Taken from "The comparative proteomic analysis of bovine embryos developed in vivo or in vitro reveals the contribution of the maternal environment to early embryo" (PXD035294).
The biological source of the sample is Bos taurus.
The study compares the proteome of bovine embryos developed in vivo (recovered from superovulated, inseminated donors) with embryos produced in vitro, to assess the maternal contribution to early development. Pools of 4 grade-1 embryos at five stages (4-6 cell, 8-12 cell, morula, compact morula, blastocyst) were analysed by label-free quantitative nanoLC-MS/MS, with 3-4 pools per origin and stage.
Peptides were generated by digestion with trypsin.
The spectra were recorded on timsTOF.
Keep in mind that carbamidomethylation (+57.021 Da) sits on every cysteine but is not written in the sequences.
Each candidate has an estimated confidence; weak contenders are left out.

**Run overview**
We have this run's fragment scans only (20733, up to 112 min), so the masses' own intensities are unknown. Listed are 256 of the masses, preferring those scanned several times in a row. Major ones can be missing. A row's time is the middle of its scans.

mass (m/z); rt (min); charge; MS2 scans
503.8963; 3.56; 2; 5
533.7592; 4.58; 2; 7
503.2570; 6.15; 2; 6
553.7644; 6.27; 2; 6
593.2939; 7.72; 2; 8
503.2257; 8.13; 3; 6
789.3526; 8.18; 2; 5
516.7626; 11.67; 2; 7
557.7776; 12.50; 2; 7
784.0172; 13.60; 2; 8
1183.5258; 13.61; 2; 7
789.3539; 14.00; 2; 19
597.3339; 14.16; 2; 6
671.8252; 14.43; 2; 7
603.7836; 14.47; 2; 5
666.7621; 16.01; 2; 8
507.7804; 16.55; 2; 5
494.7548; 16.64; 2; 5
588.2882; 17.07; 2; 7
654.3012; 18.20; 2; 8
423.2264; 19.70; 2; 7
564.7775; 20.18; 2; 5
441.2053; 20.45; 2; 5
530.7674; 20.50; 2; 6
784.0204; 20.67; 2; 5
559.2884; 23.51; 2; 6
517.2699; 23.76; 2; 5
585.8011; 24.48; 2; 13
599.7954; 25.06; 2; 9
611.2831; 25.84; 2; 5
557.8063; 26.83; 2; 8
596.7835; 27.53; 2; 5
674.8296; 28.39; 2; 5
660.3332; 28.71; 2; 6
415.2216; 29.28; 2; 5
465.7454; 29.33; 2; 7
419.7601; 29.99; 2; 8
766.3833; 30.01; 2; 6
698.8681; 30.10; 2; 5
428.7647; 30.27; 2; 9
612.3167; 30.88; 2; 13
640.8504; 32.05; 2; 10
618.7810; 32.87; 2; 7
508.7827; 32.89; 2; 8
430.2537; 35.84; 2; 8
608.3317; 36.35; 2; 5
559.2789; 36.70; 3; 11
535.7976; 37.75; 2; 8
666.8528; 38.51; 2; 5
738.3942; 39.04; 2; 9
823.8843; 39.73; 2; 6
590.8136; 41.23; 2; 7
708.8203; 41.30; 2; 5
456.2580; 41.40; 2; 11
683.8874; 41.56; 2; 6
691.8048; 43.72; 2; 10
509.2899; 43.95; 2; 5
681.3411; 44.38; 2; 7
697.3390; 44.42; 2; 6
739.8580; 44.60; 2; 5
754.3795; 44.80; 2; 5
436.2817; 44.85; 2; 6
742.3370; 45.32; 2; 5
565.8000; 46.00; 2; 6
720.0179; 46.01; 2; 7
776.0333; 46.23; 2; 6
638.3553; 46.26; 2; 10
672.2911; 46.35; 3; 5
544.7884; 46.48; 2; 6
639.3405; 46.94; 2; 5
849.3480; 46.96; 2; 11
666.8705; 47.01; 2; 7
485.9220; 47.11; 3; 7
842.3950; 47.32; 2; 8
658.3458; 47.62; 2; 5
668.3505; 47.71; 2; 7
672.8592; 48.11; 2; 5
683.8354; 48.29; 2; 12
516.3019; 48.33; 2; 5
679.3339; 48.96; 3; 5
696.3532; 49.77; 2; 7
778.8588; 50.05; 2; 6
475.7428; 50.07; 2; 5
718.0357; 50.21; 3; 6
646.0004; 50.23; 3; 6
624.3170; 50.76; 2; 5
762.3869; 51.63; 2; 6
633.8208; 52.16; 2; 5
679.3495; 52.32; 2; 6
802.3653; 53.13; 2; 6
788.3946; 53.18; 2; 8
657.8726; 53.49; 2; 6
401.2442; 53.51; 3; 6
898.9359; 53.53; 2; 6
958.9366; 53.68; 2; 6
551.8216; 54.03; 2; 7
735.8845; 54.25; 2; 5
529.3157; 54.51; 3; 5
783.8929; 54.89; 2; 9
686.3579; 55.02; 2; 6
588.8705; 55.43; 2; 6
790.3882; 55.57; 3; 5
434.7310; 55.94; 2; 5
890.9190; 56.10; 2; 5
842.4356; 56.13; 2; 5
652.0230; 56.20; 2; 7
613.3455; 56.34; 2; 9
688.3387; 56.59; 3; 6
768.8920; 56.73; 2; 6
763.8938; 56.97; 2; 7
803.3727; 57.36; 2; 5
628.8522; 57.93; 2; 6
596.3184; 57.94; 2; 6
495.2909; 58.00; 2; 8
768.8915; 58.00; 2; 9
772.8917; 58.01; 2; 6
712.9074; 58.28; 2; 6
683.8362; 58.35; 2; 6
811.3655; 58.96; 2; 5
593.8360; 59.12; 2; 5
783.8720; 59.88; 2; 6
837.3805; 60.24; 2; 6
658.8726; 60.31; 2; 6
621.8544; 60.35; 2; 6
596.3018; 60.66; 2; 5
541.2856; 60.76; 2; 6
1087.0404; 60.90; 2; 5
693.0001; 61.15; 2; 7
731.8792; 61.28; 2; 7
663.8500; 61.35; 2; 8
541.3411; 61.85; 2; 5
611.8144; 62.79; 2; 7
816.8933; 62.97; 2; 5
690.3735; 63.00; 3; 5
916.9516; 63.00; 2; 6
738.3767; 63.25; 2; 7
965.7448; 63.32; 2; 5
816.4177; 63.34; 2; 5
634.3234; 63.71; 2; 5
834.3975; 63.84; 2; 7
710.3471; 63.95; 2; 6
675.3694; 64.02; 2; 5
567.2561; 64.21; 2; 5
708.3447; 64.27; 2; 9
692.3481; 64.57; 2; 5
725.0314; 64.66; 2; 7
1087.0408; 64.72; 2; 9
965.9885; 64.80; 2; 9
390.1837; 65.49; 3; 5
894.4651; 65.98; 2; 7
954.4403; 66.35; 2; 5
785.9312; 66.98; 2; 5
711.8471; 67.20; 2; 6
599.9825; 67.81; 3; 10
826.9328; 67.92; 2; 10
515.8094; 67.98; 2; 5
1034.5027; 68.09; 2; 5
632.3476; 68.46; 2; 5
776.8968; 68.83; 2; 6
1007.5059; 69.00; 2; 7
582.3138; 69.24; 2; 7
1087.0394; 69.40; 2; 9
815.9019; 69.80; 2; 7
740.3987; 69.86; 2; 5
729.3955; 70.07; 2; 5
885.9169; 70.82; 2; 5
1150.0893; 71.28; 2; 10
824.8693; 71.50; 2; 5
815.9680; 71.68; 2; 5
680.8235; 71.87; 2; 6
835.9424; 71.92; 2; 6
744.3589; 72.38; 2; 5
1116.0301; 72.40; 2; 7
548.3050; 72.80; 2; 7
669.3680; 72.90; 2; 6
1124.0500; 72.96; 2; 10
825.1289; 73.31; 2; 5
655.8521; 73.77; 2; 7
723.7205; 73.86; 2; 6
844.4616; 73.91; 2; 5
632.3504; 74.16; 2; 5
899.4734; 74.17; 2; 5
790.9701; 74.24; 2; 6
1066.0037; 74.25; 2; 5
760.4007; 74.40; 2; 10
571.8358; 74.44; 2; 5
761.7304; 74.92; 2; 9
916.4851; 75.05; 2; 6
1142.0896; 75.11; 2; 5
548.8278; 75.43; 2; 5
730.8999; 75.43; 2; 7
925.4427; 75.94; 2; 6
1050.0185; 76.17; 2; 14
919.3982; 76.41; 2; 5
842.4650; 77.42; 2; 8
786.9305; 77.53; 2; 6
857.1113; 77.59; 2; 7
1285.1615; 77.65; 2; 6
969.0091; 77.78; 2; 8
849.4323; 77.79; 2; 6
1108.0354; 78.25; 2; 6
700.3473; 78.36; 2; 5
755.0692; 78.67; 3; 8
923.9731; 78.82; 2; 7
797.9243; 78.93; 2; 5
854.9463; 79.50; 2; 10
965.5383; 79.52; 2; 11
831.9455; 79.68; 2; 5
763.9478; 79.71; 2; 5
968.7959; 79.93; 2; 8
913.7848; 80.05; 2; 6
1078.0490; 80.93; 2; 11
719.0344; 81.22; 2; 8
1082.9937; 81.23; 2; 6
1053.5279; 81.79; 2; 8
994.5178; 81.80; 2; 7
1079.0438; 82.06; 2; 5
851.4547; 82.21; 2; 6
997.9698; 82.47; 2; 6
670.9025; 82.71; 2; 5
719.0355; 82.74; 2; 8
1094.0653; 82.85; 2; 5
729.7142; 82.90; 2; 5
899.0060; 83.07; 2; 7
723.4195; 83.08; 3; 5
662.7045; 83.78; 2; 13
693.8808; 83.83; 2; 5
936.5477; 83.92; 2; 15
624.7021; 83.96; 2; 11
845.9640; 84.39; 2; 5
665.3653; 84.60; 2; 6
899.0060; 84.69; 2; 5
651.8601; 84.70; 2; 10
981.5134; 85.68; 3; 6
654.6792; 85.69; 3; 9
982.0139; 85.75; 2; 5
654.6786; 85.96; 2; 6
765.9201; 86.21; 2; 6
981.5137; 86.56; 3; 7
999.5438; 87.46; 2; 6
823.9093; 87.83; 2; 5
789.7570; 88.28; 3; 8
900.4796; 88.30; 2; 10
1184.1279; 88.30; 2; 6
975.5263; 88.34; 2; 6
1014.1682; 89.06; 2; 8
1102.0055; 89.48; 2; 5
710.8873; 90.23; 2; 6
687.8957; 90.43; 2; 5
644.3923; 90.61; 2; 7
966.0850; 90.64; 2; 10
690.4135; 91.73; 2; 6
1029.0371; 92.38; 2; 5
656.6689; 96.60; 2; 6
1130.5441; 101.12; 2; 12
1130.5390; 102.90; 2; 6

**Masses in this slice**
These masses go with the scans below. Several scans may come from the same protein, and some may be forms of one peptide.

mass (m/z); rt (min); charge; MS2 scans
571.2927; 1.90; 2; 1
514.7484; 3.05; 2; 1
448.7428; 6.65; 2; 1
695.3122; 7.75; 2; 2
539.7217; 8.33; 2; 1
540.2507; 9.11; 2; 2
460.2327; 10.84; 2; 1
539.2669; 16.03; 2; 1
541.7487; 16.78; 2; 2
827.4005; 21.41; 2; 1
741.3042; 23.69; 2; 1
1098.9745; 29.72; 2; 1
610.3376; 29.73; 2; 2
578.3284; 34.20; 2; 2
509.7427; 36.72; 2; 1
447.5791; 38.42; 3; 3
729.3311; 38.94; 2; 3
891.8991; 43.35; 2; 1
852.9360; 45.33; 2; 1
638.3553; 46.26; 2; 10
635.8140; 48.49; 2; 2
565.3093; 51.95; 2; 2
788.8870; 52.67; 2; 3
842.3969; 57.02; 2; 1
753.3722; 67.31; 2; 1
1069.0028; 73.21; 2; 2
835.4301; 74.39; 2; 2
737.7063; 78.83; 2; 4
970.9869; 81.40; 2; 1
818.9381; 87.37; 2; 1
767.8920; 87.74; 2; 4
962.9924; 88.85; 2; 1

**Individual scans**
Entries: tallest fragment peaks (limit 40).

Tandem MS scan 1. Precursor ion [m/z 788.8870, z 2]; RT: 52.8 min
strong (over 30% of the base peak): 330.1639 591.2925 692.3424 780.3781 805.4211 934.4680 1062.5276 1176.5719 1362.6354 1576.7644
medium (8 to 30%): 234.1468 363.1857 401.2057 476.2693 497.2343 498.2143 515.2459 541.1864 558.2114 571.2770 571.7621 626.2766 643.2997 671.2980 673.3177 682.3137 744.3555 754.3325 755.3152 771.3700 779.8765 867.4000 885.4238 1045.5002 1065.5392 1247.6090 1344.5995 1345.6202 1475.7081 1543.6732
Sequence: TLDANQEITDLESK (secure, 99%)
Labelled peaks:
- y2, 234.15
- b3, 330.16
- y3, 363.19
- b4, 401.21
- y4, 476.27
- b5-H2O, 497.23
- b5-NH3, 498.21
- b5, 515.25
- y5, 591.29
- b6-NH3, 626.28
- b6, 643.30
- y12-NH3++, 673.32
- y6, 692.34
- b7-H2O, 754.33
- b7-NH3, 755.32
- precursor-H2O++, 779.88
- precursor-NH3++, 780.38
- y7, 805.42
- b8, 885.42
- y8, 934.47
- y9-NH3, 1045.50
- y9, 1062.53
- y10, 1176.57
- y11, 1247.61
- y12-NH3, 1345.62
- y12, 1362.64
- y13, 1475.71
- precursor, 1576.76

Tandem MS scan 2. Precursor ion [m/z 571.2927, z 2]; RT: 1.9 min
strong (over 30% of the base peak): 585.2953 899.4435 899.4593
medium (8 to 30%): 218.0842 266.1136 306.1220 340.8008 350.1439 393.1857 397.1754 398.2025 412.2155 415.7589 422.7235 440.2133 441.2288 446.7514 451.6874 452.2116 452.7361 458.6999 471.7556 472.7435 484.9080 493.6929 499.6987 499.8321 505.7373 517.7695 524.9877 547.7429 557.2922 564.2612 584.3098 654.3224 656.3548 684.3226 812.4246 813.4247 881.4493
Sequence: LESQVHTEAK (probable, 90%)
Labelled peaks:
- b7++, 398.20
- b4-H2O, 440.21
- y8-H2O++, 441.23
- b5, 557.29
- y5, 585.30
- y7, 812.42
- y8-H2O, 881.45
- y8, 899.46

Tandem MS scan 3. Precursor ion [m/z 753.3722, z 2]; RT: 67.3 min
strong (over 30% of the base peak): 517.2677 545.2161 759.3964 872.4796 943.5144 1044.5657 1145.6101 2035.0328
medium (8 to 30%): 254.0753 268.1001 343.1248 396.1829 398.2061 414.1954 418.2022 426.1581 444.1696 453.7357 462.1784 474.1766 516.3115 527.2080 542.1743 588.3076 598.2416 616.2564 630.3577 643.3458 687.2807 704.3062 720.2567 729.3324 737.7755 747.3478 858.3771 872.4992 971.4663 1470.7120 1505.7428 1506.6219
Sequence: DSSATTALELVAGDR (secure, 99%)
Labelled peaks:
- b4-H2O, 343.12
- y4, 418.20
- b5-H2O, 444.17
- b5, 462.18
- y5, 517.27
- b6-H2O, 545.22
- b7-H2O, 616.26
- y6, 630.36
- b8-H2O, 729.33
- b8, 747.35
- y7, 759.40
- b9-H2O, 858.38
- y8, 872.48
- y9, 943.51
- b10-H2O, 971.47
- y10, 1044.57
- y11, 1145.61
- precursor, 1505.74

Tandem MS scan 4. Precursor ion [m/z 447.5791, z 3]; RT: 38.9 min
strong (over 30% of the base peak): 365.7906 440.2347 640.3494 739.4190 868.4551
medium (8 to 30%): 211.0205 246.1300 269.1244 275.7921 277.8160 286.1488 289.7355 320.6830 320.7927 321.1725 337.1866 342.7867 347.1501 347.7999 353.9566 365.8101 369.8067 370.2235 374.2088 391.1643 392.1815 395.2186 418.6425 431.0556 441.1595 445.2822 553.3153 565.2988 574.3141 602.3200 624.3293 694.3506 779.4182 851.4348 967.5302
Sequence: PIYVEVSIHQR (secure, 99%)
Labelled peaks:
- y2-NH3, 286.15
- y5++, 320.68
- b3, 374.21
- internal YVE, 392.18
- y3, 440.23
- y4, 553.32
- b5, 602.32
- y5, 640.35
- y6, 739.42
- y7-NH3, 851.43
- y7, 868.46
- y8, 967.53

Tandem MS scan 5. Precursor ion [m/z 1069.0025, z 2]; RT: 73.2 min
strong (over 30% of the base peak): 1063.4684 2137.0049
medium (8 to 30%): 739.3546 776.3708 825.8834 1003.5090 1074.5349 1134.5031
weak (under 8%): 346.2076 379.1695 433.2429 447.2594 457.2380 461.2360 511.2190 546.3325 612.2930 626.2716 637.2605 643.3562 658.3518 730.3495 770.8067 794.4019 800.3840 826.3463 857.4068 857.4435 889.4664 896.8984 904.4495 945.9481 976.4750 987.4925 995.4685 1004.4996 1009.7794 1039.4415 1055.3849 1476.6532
Sequence: FVVDLSDQVAPTDIEEGM[+15.9949]R (secure, 99%)
Labelled peaks:
- b3, 346.21
- y3, 379.17
- a4, 433.24
- b4, 461.24
- y5, 637.26
- b6-H2O, 643.36
- b7, 776.37
- b8, 904.45
- y17++, 945.95
- y18++, 995.47
- b9, 1003.51
- y9, 1063.47
- b10, 1074.53
- y10, 1134.50
- y13, 1476.65
- precursor, 2137.00

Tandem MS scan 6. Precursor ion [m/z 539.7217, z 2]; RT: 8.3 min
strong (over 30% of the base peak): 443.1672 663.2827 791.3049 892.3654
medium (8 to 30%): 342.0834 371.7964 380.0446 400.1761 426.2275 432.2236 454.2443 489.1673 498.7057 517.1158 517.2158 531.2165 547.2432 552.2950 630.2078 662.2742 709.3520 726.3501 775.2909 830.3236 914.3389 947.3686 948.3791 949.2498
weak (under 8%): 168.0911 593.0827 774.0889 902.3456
Sequence: WTEDDEQR (secure, 99%)
Labelled peaks:
- y3, 432.22
- precursor-NH3++, 531.22
- y4, 547.24
- y5, 662.27
- y6, 791.30
- y7, 892.37

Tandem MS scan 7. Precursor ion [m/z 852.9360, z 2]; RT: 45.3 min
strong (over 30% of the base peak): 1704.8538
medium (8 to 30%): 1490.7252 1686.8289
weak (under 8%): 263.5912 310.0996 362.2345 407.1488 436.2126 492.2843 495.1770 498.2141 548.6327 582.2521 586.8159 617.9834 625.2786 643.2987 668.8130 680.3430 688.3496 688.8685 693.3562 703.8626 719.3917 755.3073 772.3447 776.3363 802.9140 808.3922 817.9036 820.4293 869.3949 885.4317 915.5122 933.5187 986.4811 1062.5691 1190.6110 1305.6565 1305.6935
Relative to scan 1, the neutral mass is about 128.10 Da heavier. The peaks in common include scan 1's b6 and b8. Shifted by that mass: that scan's y5 to 719.39 (y6 here), y6 to 820.43 (y7 here), y7 to 933.52 (y8 here), y8 to 1062.57 (y9 here), y9 to 1190.61 (y10 here).
Sequence: TLDANQEITDLESKK (secure, 99%)
Labelled peaks:
- y3, 362.23
- b5-NH3, 498.21
- y10-H2O++, 586.82
- b6-H2O, 625.28
- b6, 643.30
- y12++, 688.35
- y6, 719.39
- b7-NH3, 755.31
- b7, 772.34
- y7, 820.43
- b8, 885.43
- y8-H2O, 915.51
- y8, 933.52
- b9, 986.48
- y9, 1062.57
- y10, 1190.61
- y13, 1490.73
- precursor, 1704.85

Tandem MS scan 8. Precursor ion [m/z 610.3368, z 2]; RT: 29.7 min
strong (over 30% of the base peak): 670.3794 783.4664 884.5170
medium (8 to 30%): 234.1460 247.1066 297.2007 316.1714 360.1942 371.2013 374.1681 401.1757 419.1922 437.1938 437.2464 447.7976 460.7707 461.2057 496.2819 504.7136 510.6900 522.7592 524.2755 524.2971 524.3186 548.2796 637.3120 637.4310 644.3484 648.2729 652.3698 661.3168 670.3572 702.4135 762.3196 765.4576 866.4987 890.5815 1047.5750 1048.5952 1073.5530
Sequence: ATYTISIVHSK (secure, 99%)
Labelled peaks:
- y2, 234.15
- y3, 371.20
- b4-H2O, 419.19
- b4, 437.19
- internal SIVH, 437.25
- y9++, 524.30
- b6, 637.31
- y6-H2O, 652.37
- y6, 670.38
- y7-H2O, 765.46
- y7, 783.47
- y8-H2O, 866.50
- y8, 884.52
- y9, 1047.58
- b10, 1073.55

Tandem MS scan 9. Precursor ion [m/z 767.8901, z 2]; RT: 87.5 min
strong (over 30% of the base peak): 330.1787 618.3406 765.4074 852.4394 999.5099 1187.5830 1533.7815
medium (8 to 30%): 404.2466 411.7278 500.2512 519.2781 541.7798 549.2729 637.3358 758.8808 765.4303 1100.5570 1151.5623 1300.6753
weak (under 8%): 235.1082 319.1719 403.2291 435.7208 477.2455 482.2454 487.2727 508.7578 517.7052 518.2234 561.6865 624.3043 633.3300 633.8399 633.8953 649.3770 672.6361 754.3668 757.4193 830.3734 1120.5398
Sequence: FSISTFSFVDSVAK (secure, 99%)
Labelled peaks:
- b2, 235.11
- b3-H2O, 330.18
- y4, 404.25
- y9++, 500.25
- y5, 519.28
- y10-H2O++, 541.78
- y6, 618.34
- precursor-H2O++, 758.88
- y7, 765.41
- y8, 852.44
- y9, 999.51
- y10, 1100.56
- y11, 1187.58
- y12, 1300.68

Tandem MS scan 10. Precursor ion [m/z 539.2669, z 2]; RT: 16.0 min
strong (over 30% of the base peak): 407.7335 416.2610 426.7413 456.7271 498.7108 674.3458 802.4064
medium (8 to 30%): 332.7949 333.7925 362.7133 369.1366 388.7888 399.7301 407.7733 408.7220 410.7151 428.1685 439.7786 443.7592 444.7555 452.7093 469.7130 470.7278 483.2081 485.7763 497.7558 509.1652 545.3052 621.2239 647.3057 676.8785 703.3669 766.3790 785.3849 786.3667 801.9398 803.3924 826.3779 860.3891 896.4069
Sequence: FQQEELQR (secure, 99%)
Labelled peaks:
- y3, 416.26
- y7-H2O++, 456.73
- y4, 545.31
- y5, 674.35
- y6-NH3, 785.38
- y6, 802.41

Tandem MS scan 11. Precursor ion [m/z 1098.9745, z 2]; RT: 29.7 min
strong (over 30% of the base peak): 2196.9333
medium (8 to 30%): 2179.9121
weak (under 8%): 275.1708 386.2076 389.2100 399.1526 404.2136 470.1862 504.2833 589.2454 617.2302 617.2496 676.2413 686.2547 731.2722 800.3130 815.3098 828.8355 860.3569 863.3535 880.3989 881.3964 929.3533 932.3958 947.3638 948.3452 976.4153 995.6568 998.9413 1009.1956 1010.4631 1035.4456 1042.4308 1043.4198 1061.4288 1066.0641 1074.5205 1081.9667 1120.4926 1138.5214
Sequence: EAASEENSELEQEM[+15.9949]TVEQK (probable, 90%)
Labelled peaks:
- y2, 275.17
- y3-H2O, 386.21
- y3, 404.21
- b5-H2O, 470.19
- a6, 589.25
- b6, 617.25
- b7, 731.27
- b8-H2O, 800.31
- y7, 880.40
- b9-H2O, 929.35
- b9, 947.36
- y17++, 998.94
- b10-H2O, 1042.43
- b10-NH3, 1043.42
- y9-NH3, 1120.49
- precursor, 2196.93

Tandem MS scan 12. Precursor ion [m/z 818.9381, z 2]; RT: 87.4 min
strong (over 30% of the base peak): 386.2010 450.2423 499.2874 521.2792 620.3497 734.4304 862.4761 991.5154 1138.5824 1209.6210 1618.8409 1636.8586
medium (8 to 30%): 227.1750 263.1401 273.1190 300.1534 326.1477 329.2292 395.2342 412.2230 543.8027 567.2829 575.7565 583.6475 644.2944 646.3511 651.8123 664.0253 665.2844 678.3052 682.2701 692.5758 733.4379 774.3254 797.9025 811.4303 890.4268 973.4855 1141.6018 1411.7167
Sequence: LLSNAFEELVAFQR (secure, 99%)
Labelled peaks:
- b2, 227.18
- internal SNA, 273.12
- internal LSNA, 386.20
- y3, 450.24
- b5, 499.29
- y4, 521.28
- y5, 620.35
- b6, 646.35
- y6, 733.44
- y7, 862.48
- y8, 991.52
- y9, 1138.58
- y10, 1209.62
- precursor, 1636.86

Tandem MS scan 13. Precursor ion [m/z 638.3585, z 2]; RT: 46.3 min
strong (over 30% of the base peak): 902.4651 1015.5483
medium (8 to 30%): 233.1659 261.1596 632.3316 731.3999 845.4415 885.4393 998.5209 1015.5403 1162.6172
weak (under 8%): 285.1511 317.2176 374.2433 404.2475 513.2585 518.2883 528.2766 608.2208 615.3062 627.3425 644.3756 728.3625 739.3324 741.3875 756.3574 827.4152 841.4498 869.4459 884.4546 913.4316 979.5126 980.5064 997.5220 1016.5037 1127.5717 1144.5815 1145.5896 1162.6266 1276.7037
Sequence: IFIGNVNNSGLK (secure, 99%)
Labelled peaks:
- a2, 233.17
- b2, 261.16
- y3, 317.22
- b3, 374.24
- y4, 404.25
- y5, 518.29
- b5-NH3, 528.28
- y6-NH3, 615.31
- b6-NH3, 627.34
- y6, 632.33
- b6, 644.38
- y7, 731.40
- b7-NH3, 741.39
- y8, 845.44
- y9-H2O, 884.45
- y9-NH3, 885.44
- y9, 902.47
- y10, 1015.55
- b10, 1016.50
- y11-NH3, 1145.59
- y11, 1162.62

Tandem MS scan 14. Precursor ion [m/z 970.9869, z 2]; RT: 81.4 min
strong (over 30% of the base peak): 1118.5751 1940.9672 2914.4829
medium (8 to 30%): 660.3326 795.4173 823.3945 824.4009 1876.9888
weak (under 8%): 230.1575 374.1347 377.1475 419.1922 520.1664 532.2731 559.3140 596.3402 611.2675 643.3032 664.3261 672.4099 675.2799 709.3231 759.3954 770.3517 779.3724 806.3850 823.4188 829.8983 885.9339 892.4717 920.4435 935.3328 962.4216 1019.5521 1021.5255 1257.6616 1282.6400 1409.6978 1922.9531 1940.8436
Sequence: LGLTM[+15.9949]QYPEGYLEALAR (secure, 99%)
Labelled peaks:
- internal TM[+15.9949]Q, 377.15
- internal GLTM[+15.9949], 419.19
- b5, 532.27
- y5, 559.31
- b6-NH3, 643.30
- b6, 660.33
- y6, 672.41
- b7-CH4SO, 759.40
- y13-NH3++, 770.35
- b7, 823.39
- b7 13C, 824.40
- y15++, 885.93
- y8, 892.47
- b8, 920.44
- y9, 1021.53
- y10, 1118.58
- y12, 1409.70
- precursor, 1940.97

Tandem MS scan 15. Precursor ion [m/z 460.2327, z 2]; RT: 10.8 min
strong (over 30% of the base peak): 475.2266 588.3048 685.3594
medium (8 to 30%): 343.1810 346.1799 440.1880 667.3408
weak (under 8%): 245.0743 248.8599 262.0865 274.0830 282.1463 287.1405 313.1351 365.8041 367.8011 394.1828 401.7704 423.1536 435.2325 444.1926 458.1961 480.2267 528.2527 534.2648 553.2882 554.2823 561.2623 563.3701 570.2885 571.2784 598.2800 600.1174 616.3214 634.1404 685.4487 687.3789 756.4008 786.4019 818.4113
Sequence: YAPIEGNR (secure, 99%)
Labelled peaks:
- y6++, 343.18
- y3, 346.18
- y4-NH3, 458.20
- y4, 475.23
- y5-H2O, 570.29
- y5-NH3, 571.28
- y5, 588.30
- y6-H2O, 667.34
- y6, 685.36
- y7, 756.40

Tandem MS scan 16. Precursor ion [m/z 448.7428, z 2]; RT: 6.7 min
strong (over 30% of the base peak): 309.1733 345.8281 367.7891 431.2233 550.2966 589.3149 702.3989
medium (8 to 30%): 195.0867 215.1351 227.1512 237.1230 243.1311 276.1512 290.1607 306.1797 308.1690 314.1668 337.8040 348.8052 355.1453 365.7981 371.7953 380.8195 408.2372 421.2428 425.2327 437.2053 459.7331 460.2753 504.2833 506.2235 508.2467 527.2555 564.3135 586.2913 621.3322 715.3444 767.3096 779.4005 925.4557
Sequence: GHLEIAEK (secure, 99%)
Labelled peaks:
- b2, 195.09
- y2, 276.15
- b3-H2O, 290.16
- b3, 308.17
- internal EIA, 314.17
- b4, 437.21
- y4, 460.28
- b5, 550.30
- y5, 589.31
- b6, 621.33
- y6, 702.40

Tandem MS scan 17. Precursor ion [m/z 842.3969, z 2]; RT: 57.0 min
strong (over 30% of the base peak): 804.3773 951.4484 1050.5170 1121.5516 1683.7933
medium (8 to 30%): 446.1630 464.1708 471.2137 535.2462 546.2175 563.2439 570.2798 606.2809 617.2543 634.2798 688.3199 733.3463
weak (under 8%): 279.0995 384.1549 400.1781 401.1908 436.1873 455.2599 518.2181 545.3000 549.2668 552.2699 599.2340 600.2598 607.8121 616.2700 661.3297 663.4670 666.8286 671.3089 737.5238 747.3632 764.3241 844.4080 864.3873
Sequence: YDGQVAVFGSDLQER (secure, 99%)
Labelled peaks:
- b2, 279.10
- internal DGQV, 400.18
- b4-H2O, 446.16
- b4, 464.17
- a5, 535.25
- y4, 545.30
- b5-NH3, 546.22
- y10-H2O++, 552.27
- b5, 563.24
- a6, 606.28
- b6-H2O, 616.27
- b6-NH3, 617.25
- b6, 634.28
- b7, 733.35
- y6, 747.36
- y7, 804.38
- y8, 951.45
- y9, 1050.52
- y10, 1121.55
- precursor, 1683.79

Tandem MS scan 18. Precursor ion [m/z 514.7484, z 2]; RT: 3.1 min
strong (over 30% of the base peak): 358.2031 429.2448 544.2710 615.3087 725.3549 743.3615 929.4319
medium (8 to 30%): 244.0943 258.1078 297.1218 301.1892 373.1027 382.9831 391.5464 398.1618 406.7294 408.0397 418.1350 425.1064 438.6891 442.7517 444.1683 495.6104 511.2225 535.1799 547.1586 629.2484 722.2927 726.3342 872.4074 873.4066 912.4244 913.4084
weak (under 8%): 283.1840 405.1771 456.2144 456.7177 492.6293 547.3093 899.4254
Sequence: VGEQADAGPGK (secure, 99%)
Labelled peaks:
- internal DAG, 244.09
- internal EQ, 258.11
- y3, 301.19
- y4, 358.20
- y5, 429.24
- internal EQAD, 444.17
- y10-H2O++, 456.21
- y10-H2O++ 13C, 456.72
- y6, 544.27
- y7, 615.31
- y8-H2O, 725.35
- y8-NH3, 726.33
- y8, 743.36
- y9, 872.41
- y10, 929.43

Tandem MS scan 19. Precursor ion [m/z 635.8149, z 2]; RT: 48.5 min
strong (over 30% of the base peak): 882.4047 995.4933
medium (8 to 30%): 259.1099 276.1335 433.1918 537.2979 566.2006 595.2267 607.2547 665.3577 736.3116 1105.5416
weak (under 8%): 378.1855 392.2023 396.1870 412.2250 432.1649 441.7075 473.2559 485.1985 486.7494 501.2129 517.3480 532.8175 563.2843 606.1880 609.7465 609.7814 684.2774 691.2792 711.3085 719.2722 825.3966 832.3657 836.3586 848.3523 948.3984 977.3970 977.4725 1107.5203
Sequence: FQIGCQNYLK (secure, 99%)
Labelled peaks:
- b2-NH3, 259.11
- b2, 276.13
- y7-NH3++, 433.19
- y7++, 441.71
- y4, 537.30
- internal CQNY, 566.20
- y5, 665.36
- y6, 825.40
- b7, 848.35
- y7, 882.40
- y8, 995.49

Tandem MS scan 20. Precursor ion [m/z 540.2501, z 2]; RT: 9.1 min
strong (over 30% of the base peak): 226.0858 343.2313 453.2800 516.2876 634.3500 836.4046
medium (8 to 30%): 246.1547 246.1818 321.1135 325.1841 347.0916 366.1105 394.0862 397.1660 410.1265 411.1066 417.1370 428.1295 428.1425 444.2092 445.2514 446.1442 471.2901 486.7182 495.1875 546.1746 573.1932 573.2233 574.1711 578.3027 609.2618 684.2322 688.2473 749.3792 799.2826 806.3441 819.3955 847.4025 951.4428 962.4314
Sequence: ENSDYQPVK (secure, 99%)
Labelled peaks:
- b2-H2O, 226.09
- y2, 246.18
- internal QPV, 325.18
- y3, 343.23
- b4-H2O, 428.14
- b4, 446.14
- y4-H2O, 453.28
- y4, 471.29
- y5, 634.35
- y6, 749.38
- y7-NH3, 819.40
- y7, 836.40

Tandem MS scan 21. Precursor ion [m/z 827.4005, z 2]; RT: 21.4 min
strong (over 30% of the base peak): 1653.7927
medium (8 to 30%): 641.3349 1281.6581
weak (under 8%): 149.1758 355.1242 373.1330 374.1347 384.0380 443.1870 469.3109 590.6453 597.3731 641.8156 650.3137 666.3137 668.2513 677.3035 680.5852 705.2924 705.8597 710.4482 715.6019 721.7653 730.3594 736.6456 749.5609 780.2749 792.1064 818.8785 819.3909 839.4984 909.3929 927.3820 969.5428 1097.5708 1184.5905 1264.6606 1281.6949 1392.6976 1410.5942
Sequence: NEEPSEEELGAPKPK (secure, 99%)
Labelled peaks:
- b3-H2O, 355.12
- b3, 373.13
- y4, 469.31
- y6, 597.37
- y12++, 641.33
- b6-H2O, 668.25
- y13++, 705.86
- y7, 710.45
- precursor-NH3++, 818.88
- y8, 839.50
- y10, 1097.57
- y11, 1184.59
- y12-NH3, 1264.66
- y12, 1281.66
- y13-H2O, 1392.70
- precursor, 1653.79

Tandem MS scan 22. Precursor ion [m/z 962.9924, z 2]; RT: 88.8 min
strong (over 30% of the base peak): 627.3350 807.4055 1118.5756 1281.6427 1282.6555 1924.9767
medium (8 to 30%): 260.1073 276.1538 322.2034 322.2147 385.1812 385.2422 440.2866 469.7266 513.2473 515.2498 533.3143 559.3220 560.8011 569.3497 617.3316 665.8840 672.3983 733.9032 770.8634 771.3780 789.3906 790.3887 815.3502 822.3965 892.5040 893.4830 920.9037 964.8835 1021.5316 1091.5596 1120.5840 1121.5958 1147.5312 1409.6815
Compared with scan 14, the neutral mass is about 15.99 Da lighter. Shared peaks include that scan's y5, y6, y9, y10 and y12. Moved by the same mass: scan 14's b7 to 807.41.
Sequence: LGLTMQYPEGYLEALAR (secure, 99%)
Labelled peaks:
- b4, 385.24
- y5, 559.32
- y6, 672.40
- y13++, 770.86
- b7-H2O, 789.39
- b7-NH3, 790.39
- b7, 807.41
- y8, 892.50
- y9, 1021.53
- y10, 1118.58
- y11, 1281.64
- y11 13C, 1282.66
- y12, 1409.68
- precursor, 1924.98

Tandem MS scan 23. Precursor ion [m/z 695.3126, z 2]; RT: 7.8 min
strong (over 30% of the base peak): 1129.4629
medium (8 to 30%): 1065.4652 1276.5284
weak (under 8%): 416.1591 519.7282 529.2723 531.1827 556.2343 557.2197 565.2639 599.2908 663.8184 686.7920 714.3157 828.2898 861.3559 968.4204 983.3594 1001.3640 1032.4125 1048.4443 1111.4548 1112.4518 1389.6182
Sequence: IFPGNM[+15.9949]DNNSHK (secure, 99%)
Labelled peaks:
- internal PGNM[+15.9949], 416.16
- b5, 529.27
- internal PGNM[+15.9949]D, 531.18
- y10-H2O++, 556.23
- y5, 599.29
- precursor-NH3++, 686.79
- y6, 714.32
- y7, 861.36
- y9-CH4SO, 968.42
- y9, 1032.41
- y10-CH4SO, 1065.47
- y10-H2O, 1111.45
- y10-NH3, 1112.45
- y10, 1129.46
- y11, 1276.53
- precursor, 1389.62

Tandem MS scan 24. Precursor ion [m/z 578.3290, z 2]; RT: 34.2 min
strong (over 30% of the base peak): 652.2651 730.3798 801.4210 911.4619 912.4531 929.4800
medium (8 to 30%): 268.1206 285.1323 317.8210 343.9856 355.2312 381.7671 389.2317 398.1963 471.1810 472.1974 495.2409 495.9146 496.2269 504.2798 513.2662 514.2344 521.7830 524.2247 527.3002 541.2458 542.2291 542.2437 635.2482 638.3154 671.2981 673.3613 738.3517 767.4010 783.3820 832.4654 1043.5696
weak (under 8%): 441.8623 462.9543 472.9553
Sequence: LLQAGFHELK (secure, 99%)
Labelled peaks:
- internal FH, 285.13
- b3, 355.23
- y3, 389.23
- y9-NH3++, 513.27
- y9++, 521.78
- y5, 673.36
- y6, 730.38
- b7, 767.40
- y7, 801.42
- y8-H2O, 911.46
- y8-NH3, 912.45
- y8, 929.48

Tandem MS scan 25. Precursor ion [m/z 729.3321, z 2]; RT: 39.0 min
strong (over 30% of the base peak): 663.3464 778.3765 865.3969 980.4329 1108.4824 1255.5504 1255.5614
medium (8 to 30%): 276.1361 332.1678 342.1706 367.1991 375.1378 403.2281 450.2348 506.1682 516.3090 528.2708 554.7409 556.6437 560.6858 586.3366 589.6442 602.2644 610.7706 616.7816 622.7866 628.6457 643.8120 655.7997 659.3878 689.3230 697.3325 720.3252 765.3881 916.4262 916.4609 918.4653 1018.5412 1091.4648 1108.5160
Sequence: TTFQDSDM[+15.9949]LEVR (secure, 99%)
Labelled peaks:
- y3, 403.23
- y4, 516.31
- y9++, 554.74
- y5, 663.35
- precursor-CH4SO++, 697.33
- precursor-H2O++, 720.33
- y6, 778.38
- y7, 865.40
- y8, 980.43
- y9-NH3, 1091.46
- y9, 1108.48
- y10, 1255.56

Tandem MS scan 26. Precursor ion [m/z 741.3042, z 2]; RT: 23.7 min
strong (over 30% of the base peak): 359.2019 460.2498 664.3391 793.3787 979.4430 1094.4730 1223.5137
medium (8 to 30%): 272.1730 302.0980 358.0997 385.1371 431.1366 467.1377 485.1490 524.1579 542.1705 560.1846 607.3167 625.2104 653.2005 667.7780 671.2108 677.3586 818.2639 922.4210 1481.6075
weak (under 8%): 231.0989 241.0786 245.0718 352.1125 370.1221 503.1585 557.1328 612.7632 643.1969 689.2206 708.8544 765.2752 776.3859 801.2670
Sequence: EEEDGEEGFTSPR (secure, 99%)
Labelled peaks:
- a2, 231.10
- b2-H2O, 241.08
- y2, 272.17
- internal EDG, 302.10
- y3, 359.20
- b3-H2O, 370.12
- internal EEDG, 431.14
- y4, 460.25
- b4-H2O, 485.15
- b4, 503.16
- b5-H2O, 542.17
- b5, 560.18
- y5, 607.32
- y6, 664.34
- y12-H2O++, 667.78
- b6-H2O, 671.21
- b6, 689.22
- y7, 793.38
- b7, 818.26
- y8, 922.42
- y9, 979.44
- y10, 1094.47
- y11, 1223.51

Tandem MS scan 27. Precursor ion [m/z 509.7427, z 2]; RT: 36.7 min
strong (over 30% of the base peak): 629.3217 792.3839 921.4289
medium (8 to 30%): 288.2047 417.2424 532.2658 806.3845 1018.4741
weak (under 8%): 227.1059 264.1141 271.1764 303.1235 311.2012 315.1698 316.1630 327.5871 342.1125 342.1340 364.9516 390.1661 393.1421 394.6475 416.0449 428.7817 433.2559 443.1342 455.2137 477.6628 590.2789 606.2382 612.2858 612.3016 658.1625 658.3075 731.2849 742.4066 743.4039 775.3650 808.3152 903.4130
Sequence: PEYPDELR (secure, 99%)
Labelled peaks:
- b2, 227.11
- y2-NH3, 271.18
- y2, 288.20
- y5++, 315.17
- b3, 390.17
- y3, 417.24
- internal PDEL, 455.21
- y4, 532.27
- y5-NH3, 612.30
- y5, 629.32
- b6, 731.28
- y6-NH3, 775.37
- y6, 792.38
- y7-H2O, 903.41
- y7, 921.43
- precursor, 1018.47

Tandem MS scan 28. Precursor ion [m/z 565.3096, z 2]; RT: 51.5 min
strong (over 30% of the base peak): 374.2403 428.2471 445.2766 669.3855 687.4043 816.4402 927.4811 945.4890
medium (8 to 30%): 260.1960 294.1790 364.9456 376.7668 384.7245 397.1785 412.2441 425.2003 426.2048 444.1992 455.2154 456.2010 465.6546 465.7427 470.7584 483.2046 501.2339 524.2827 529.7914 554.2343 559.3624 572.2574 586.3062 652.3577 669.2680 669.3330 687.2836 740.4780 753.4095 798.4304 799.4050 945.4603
Sequence: ALEEELANLK (secure, 99%)
Labelled peaks:
- y2, 260.20
- y3, 374.24
- b4-H2O, 425.20
- y4-NH3, 428.25
- y4, 445.28
- y9++, 529.79
- b5, 572.26
- y6, 687.40
- y7-H2O, 798.43
- y7, 816.44
- y8-H2O, 927.48
- y8, 945.49

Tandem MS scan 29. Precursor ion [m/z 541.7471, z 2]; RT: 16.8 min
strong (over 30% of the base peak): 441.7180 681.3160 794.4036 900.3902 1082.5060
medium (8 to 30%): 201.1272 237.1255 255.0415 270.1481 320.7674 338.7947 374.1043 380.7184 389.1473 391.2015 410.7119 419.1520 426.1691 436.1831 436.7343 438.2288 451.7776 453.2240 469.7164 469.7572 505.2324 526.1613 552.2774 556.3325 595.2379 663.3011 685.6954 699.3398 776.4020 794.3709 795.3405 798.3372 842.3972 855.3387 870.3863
Sequence: CQLENGSFK (secure, 99%)
Labelled peaks:
- y4, 438.23
- y8-NH3++, 453.22
- y5, 552.28
- y6-H2O, 663.30
- y6, 681.32
- y7-H2O, 776.40
- y7, 794.40

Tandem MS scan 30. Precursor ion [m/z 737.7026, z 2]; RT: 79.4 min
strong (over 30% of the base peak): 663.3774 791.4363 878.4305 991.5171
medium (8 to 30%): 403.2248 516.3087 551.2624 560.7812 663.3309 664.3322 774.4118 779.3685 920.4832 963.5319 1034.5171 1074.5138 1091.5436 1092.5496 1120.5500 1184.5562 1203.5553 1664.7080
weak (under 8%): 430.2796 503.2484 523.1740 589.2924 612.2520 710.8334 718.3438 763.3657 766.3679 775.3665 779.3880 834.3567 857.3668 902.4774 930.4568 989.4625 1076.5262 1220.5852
Sequence: no confident match

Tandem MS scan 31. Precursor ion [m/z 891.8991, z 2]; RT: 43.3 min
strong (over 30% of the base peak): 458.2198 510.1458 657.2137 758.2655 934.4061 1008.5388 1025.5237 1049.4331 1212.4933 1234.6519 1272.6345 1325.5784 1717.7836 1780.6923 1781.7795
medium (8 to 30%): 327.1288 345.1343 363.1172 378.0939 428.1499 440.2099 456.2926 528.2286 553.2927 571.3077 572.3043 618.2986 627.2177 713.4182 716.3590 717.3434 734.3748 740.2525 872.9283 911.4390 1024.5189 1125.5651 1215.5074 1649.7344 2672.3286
Sequence: ETNLLYDPDESASSNK (probable, 90%)
Labelled peaks:
- b3-H2O, 327.13
- b3, 345.13
- b4-H2O, 440.21
- b4, 458.22
- b5-H2O, 553.29
- b5, 571.31
- b6-H2O, 716.36
- b6-NH3, 717.34
- b6, 734.37
- y9, 934.41
- y10, 1049.43
- y11, 1212.49
- y12, 1325.58

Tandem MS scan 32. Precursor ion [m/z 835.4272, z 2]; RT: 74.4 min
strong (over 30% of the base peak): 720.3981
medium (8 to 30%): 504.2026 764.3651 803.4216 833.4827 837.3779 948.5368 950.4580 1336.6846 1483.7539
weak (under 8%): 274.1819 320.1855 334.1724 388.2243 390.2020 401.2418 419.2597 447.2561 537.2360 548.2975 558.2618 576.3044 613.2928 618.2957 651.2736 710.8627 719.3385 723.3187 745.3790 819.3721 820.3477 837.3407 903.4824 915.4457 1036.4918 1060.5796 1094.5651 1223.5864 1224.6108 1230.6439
Sequence: SVFLEM[+15.9949]NIPYSVVR (probable, 90%)
Labelled peaks:
- y2, 274.18
- b3, 334.17
- internal FLE, 390.20
- a4, 419.26
- b4, 447.26
- internal FLEM[+15.9949], 537.24
- b5, 576.30
- y6, 720.40
- b7-H2O, 819.37
- b7-NH3, 820.35
- y7, 833.48
- b7, 837.38
- b8, 950.46
- y9, 1094.57
- y10, 1223.59
- y11, 1336.68
- y12, 1483.75

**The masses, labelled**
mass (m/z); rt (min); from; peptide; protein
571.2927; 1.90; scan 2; LESQVHTEAK; PES1
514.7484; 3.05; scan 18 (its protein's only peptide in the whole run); VGEQADAGPGK; LYAR (rests on one peptide)
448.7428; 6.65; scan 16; GHLEIAEK; SARS2
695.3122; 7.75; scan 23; IFPGNM[+15.9949]DNNSHK; MFGE8
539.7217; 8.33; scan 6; WTEDDEQR; ENPEP
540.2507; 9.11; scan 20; ENSDYQPVK; Complement C5 (F1MY85)
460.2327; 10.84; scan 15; YAPIEGNR; UHRF1
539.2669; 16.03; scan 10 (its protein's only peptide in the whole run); FQQEELQR; DDX54 (rests on one peptide)
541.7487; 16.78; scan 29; CQLENGSFK; Complement C5 (F1MY85)
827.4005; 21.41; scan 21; NEEPSEEELGAPKPK; DDX21
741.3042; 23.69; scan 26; EEEDGEEGFTSPR; UHRF1
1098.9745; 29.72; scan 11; EAASEENSELEQEM[+15.9949]TVEQK; DDX21
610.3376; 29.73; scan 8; ATYTISIVHSK; ENPEP
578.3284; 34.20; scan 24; LLQAGFHELK; DNPEP
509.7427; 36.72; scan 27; PEYPDELR; ZP4
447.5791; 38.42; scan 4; PIYVEVSIHQR; ZP4
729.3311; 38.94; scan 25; TTFQDSDM[+15.9949]LEVR; DHODH
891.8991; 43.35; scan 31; ETNLLYDPDESASSNK; ENPEP
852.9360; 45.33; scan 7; TLDANQEITDLESKK; Complement C5 (F1MY85)
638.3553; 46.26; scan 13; IFIGNVNNSGLK; MFGE8
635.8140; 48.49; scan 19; FQIGCQNYLK; ENPEP
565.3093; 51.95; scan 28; ALEEELANLK; SMC2
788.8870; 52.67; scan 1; TLDANQEITDLESK; Complement C5 (F1MY85)
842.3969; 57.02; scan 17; YDGQVAVFGSDLQER; UBA1
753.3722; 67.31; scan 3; DSSATTALELVAGDR; SMC2
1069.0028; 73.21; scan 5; FVVDLSDQVAPTDIEEGM[+15.9949]R; PSMC2
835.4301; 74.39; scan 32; SVFLEM[+15.9949]NIPYSVVR; Complement C5 (F1MY85)
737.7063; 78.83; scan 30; unlabelled; -
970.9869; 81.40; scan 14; LGLTM[+15.9949]QYPEGYLEALAR; UHRF1
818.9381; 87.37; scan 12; LLSNAFEELVAFQR; MCM3
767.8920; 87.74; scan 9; FSISTFSFVDSVAK; ZP4
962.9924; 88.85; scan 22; LGLTMQYPEGYLEALAR; UHRF1

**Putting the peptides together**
- Scans 1, 7, 20, 29 and 32: 5 peptides of Complement C5 (C5, F1MY85). These scans cover residues 394-408, 822-835 and 1111-1128 of its 1677 residues.
- Scans 3 and 28: 2 peptides of Structural maintenance of chromosomes protein (SMC2, F1MY41). These scans cover residues 534-548 and 697-706 of its 1191 residues.
- Scans 4, 9 and 27: 3 peptides of Zona pellucida sperm-binding protein 4 (ZP4, Q9BH11). These scans cover residues 27-34, 345-355 and 417-430 of its 534 residues.
- Scans 6, 8, 19 and 31: 4 peptides of Glutamyl aminopeptidase (ENPEP, Q32LQ0). These scans cover residues 243-253, 371-386, 500-509 and 587-594 of its 956 residues.
- Scans 11 and 21: 2 peptides of Nucleolar RNA helicase 2 (DDX21, A4FV23). These scans cover residues 119-133 and 167-185 of its 784 residues.
- Scans 13 and 23: 2 peptides of Lactadherin (MFGE8, Q95114). These scans cover residues 221-232 and 383-394 of its 427 residues.
- Scans 14, 15, 22 and 26: 3 peptides of E3 ubiquitin-protein ligase UHRF1 (UHRF1, A7E320). These scans cover residues 551-558, 605-621 and 635-647 of its 786 residues.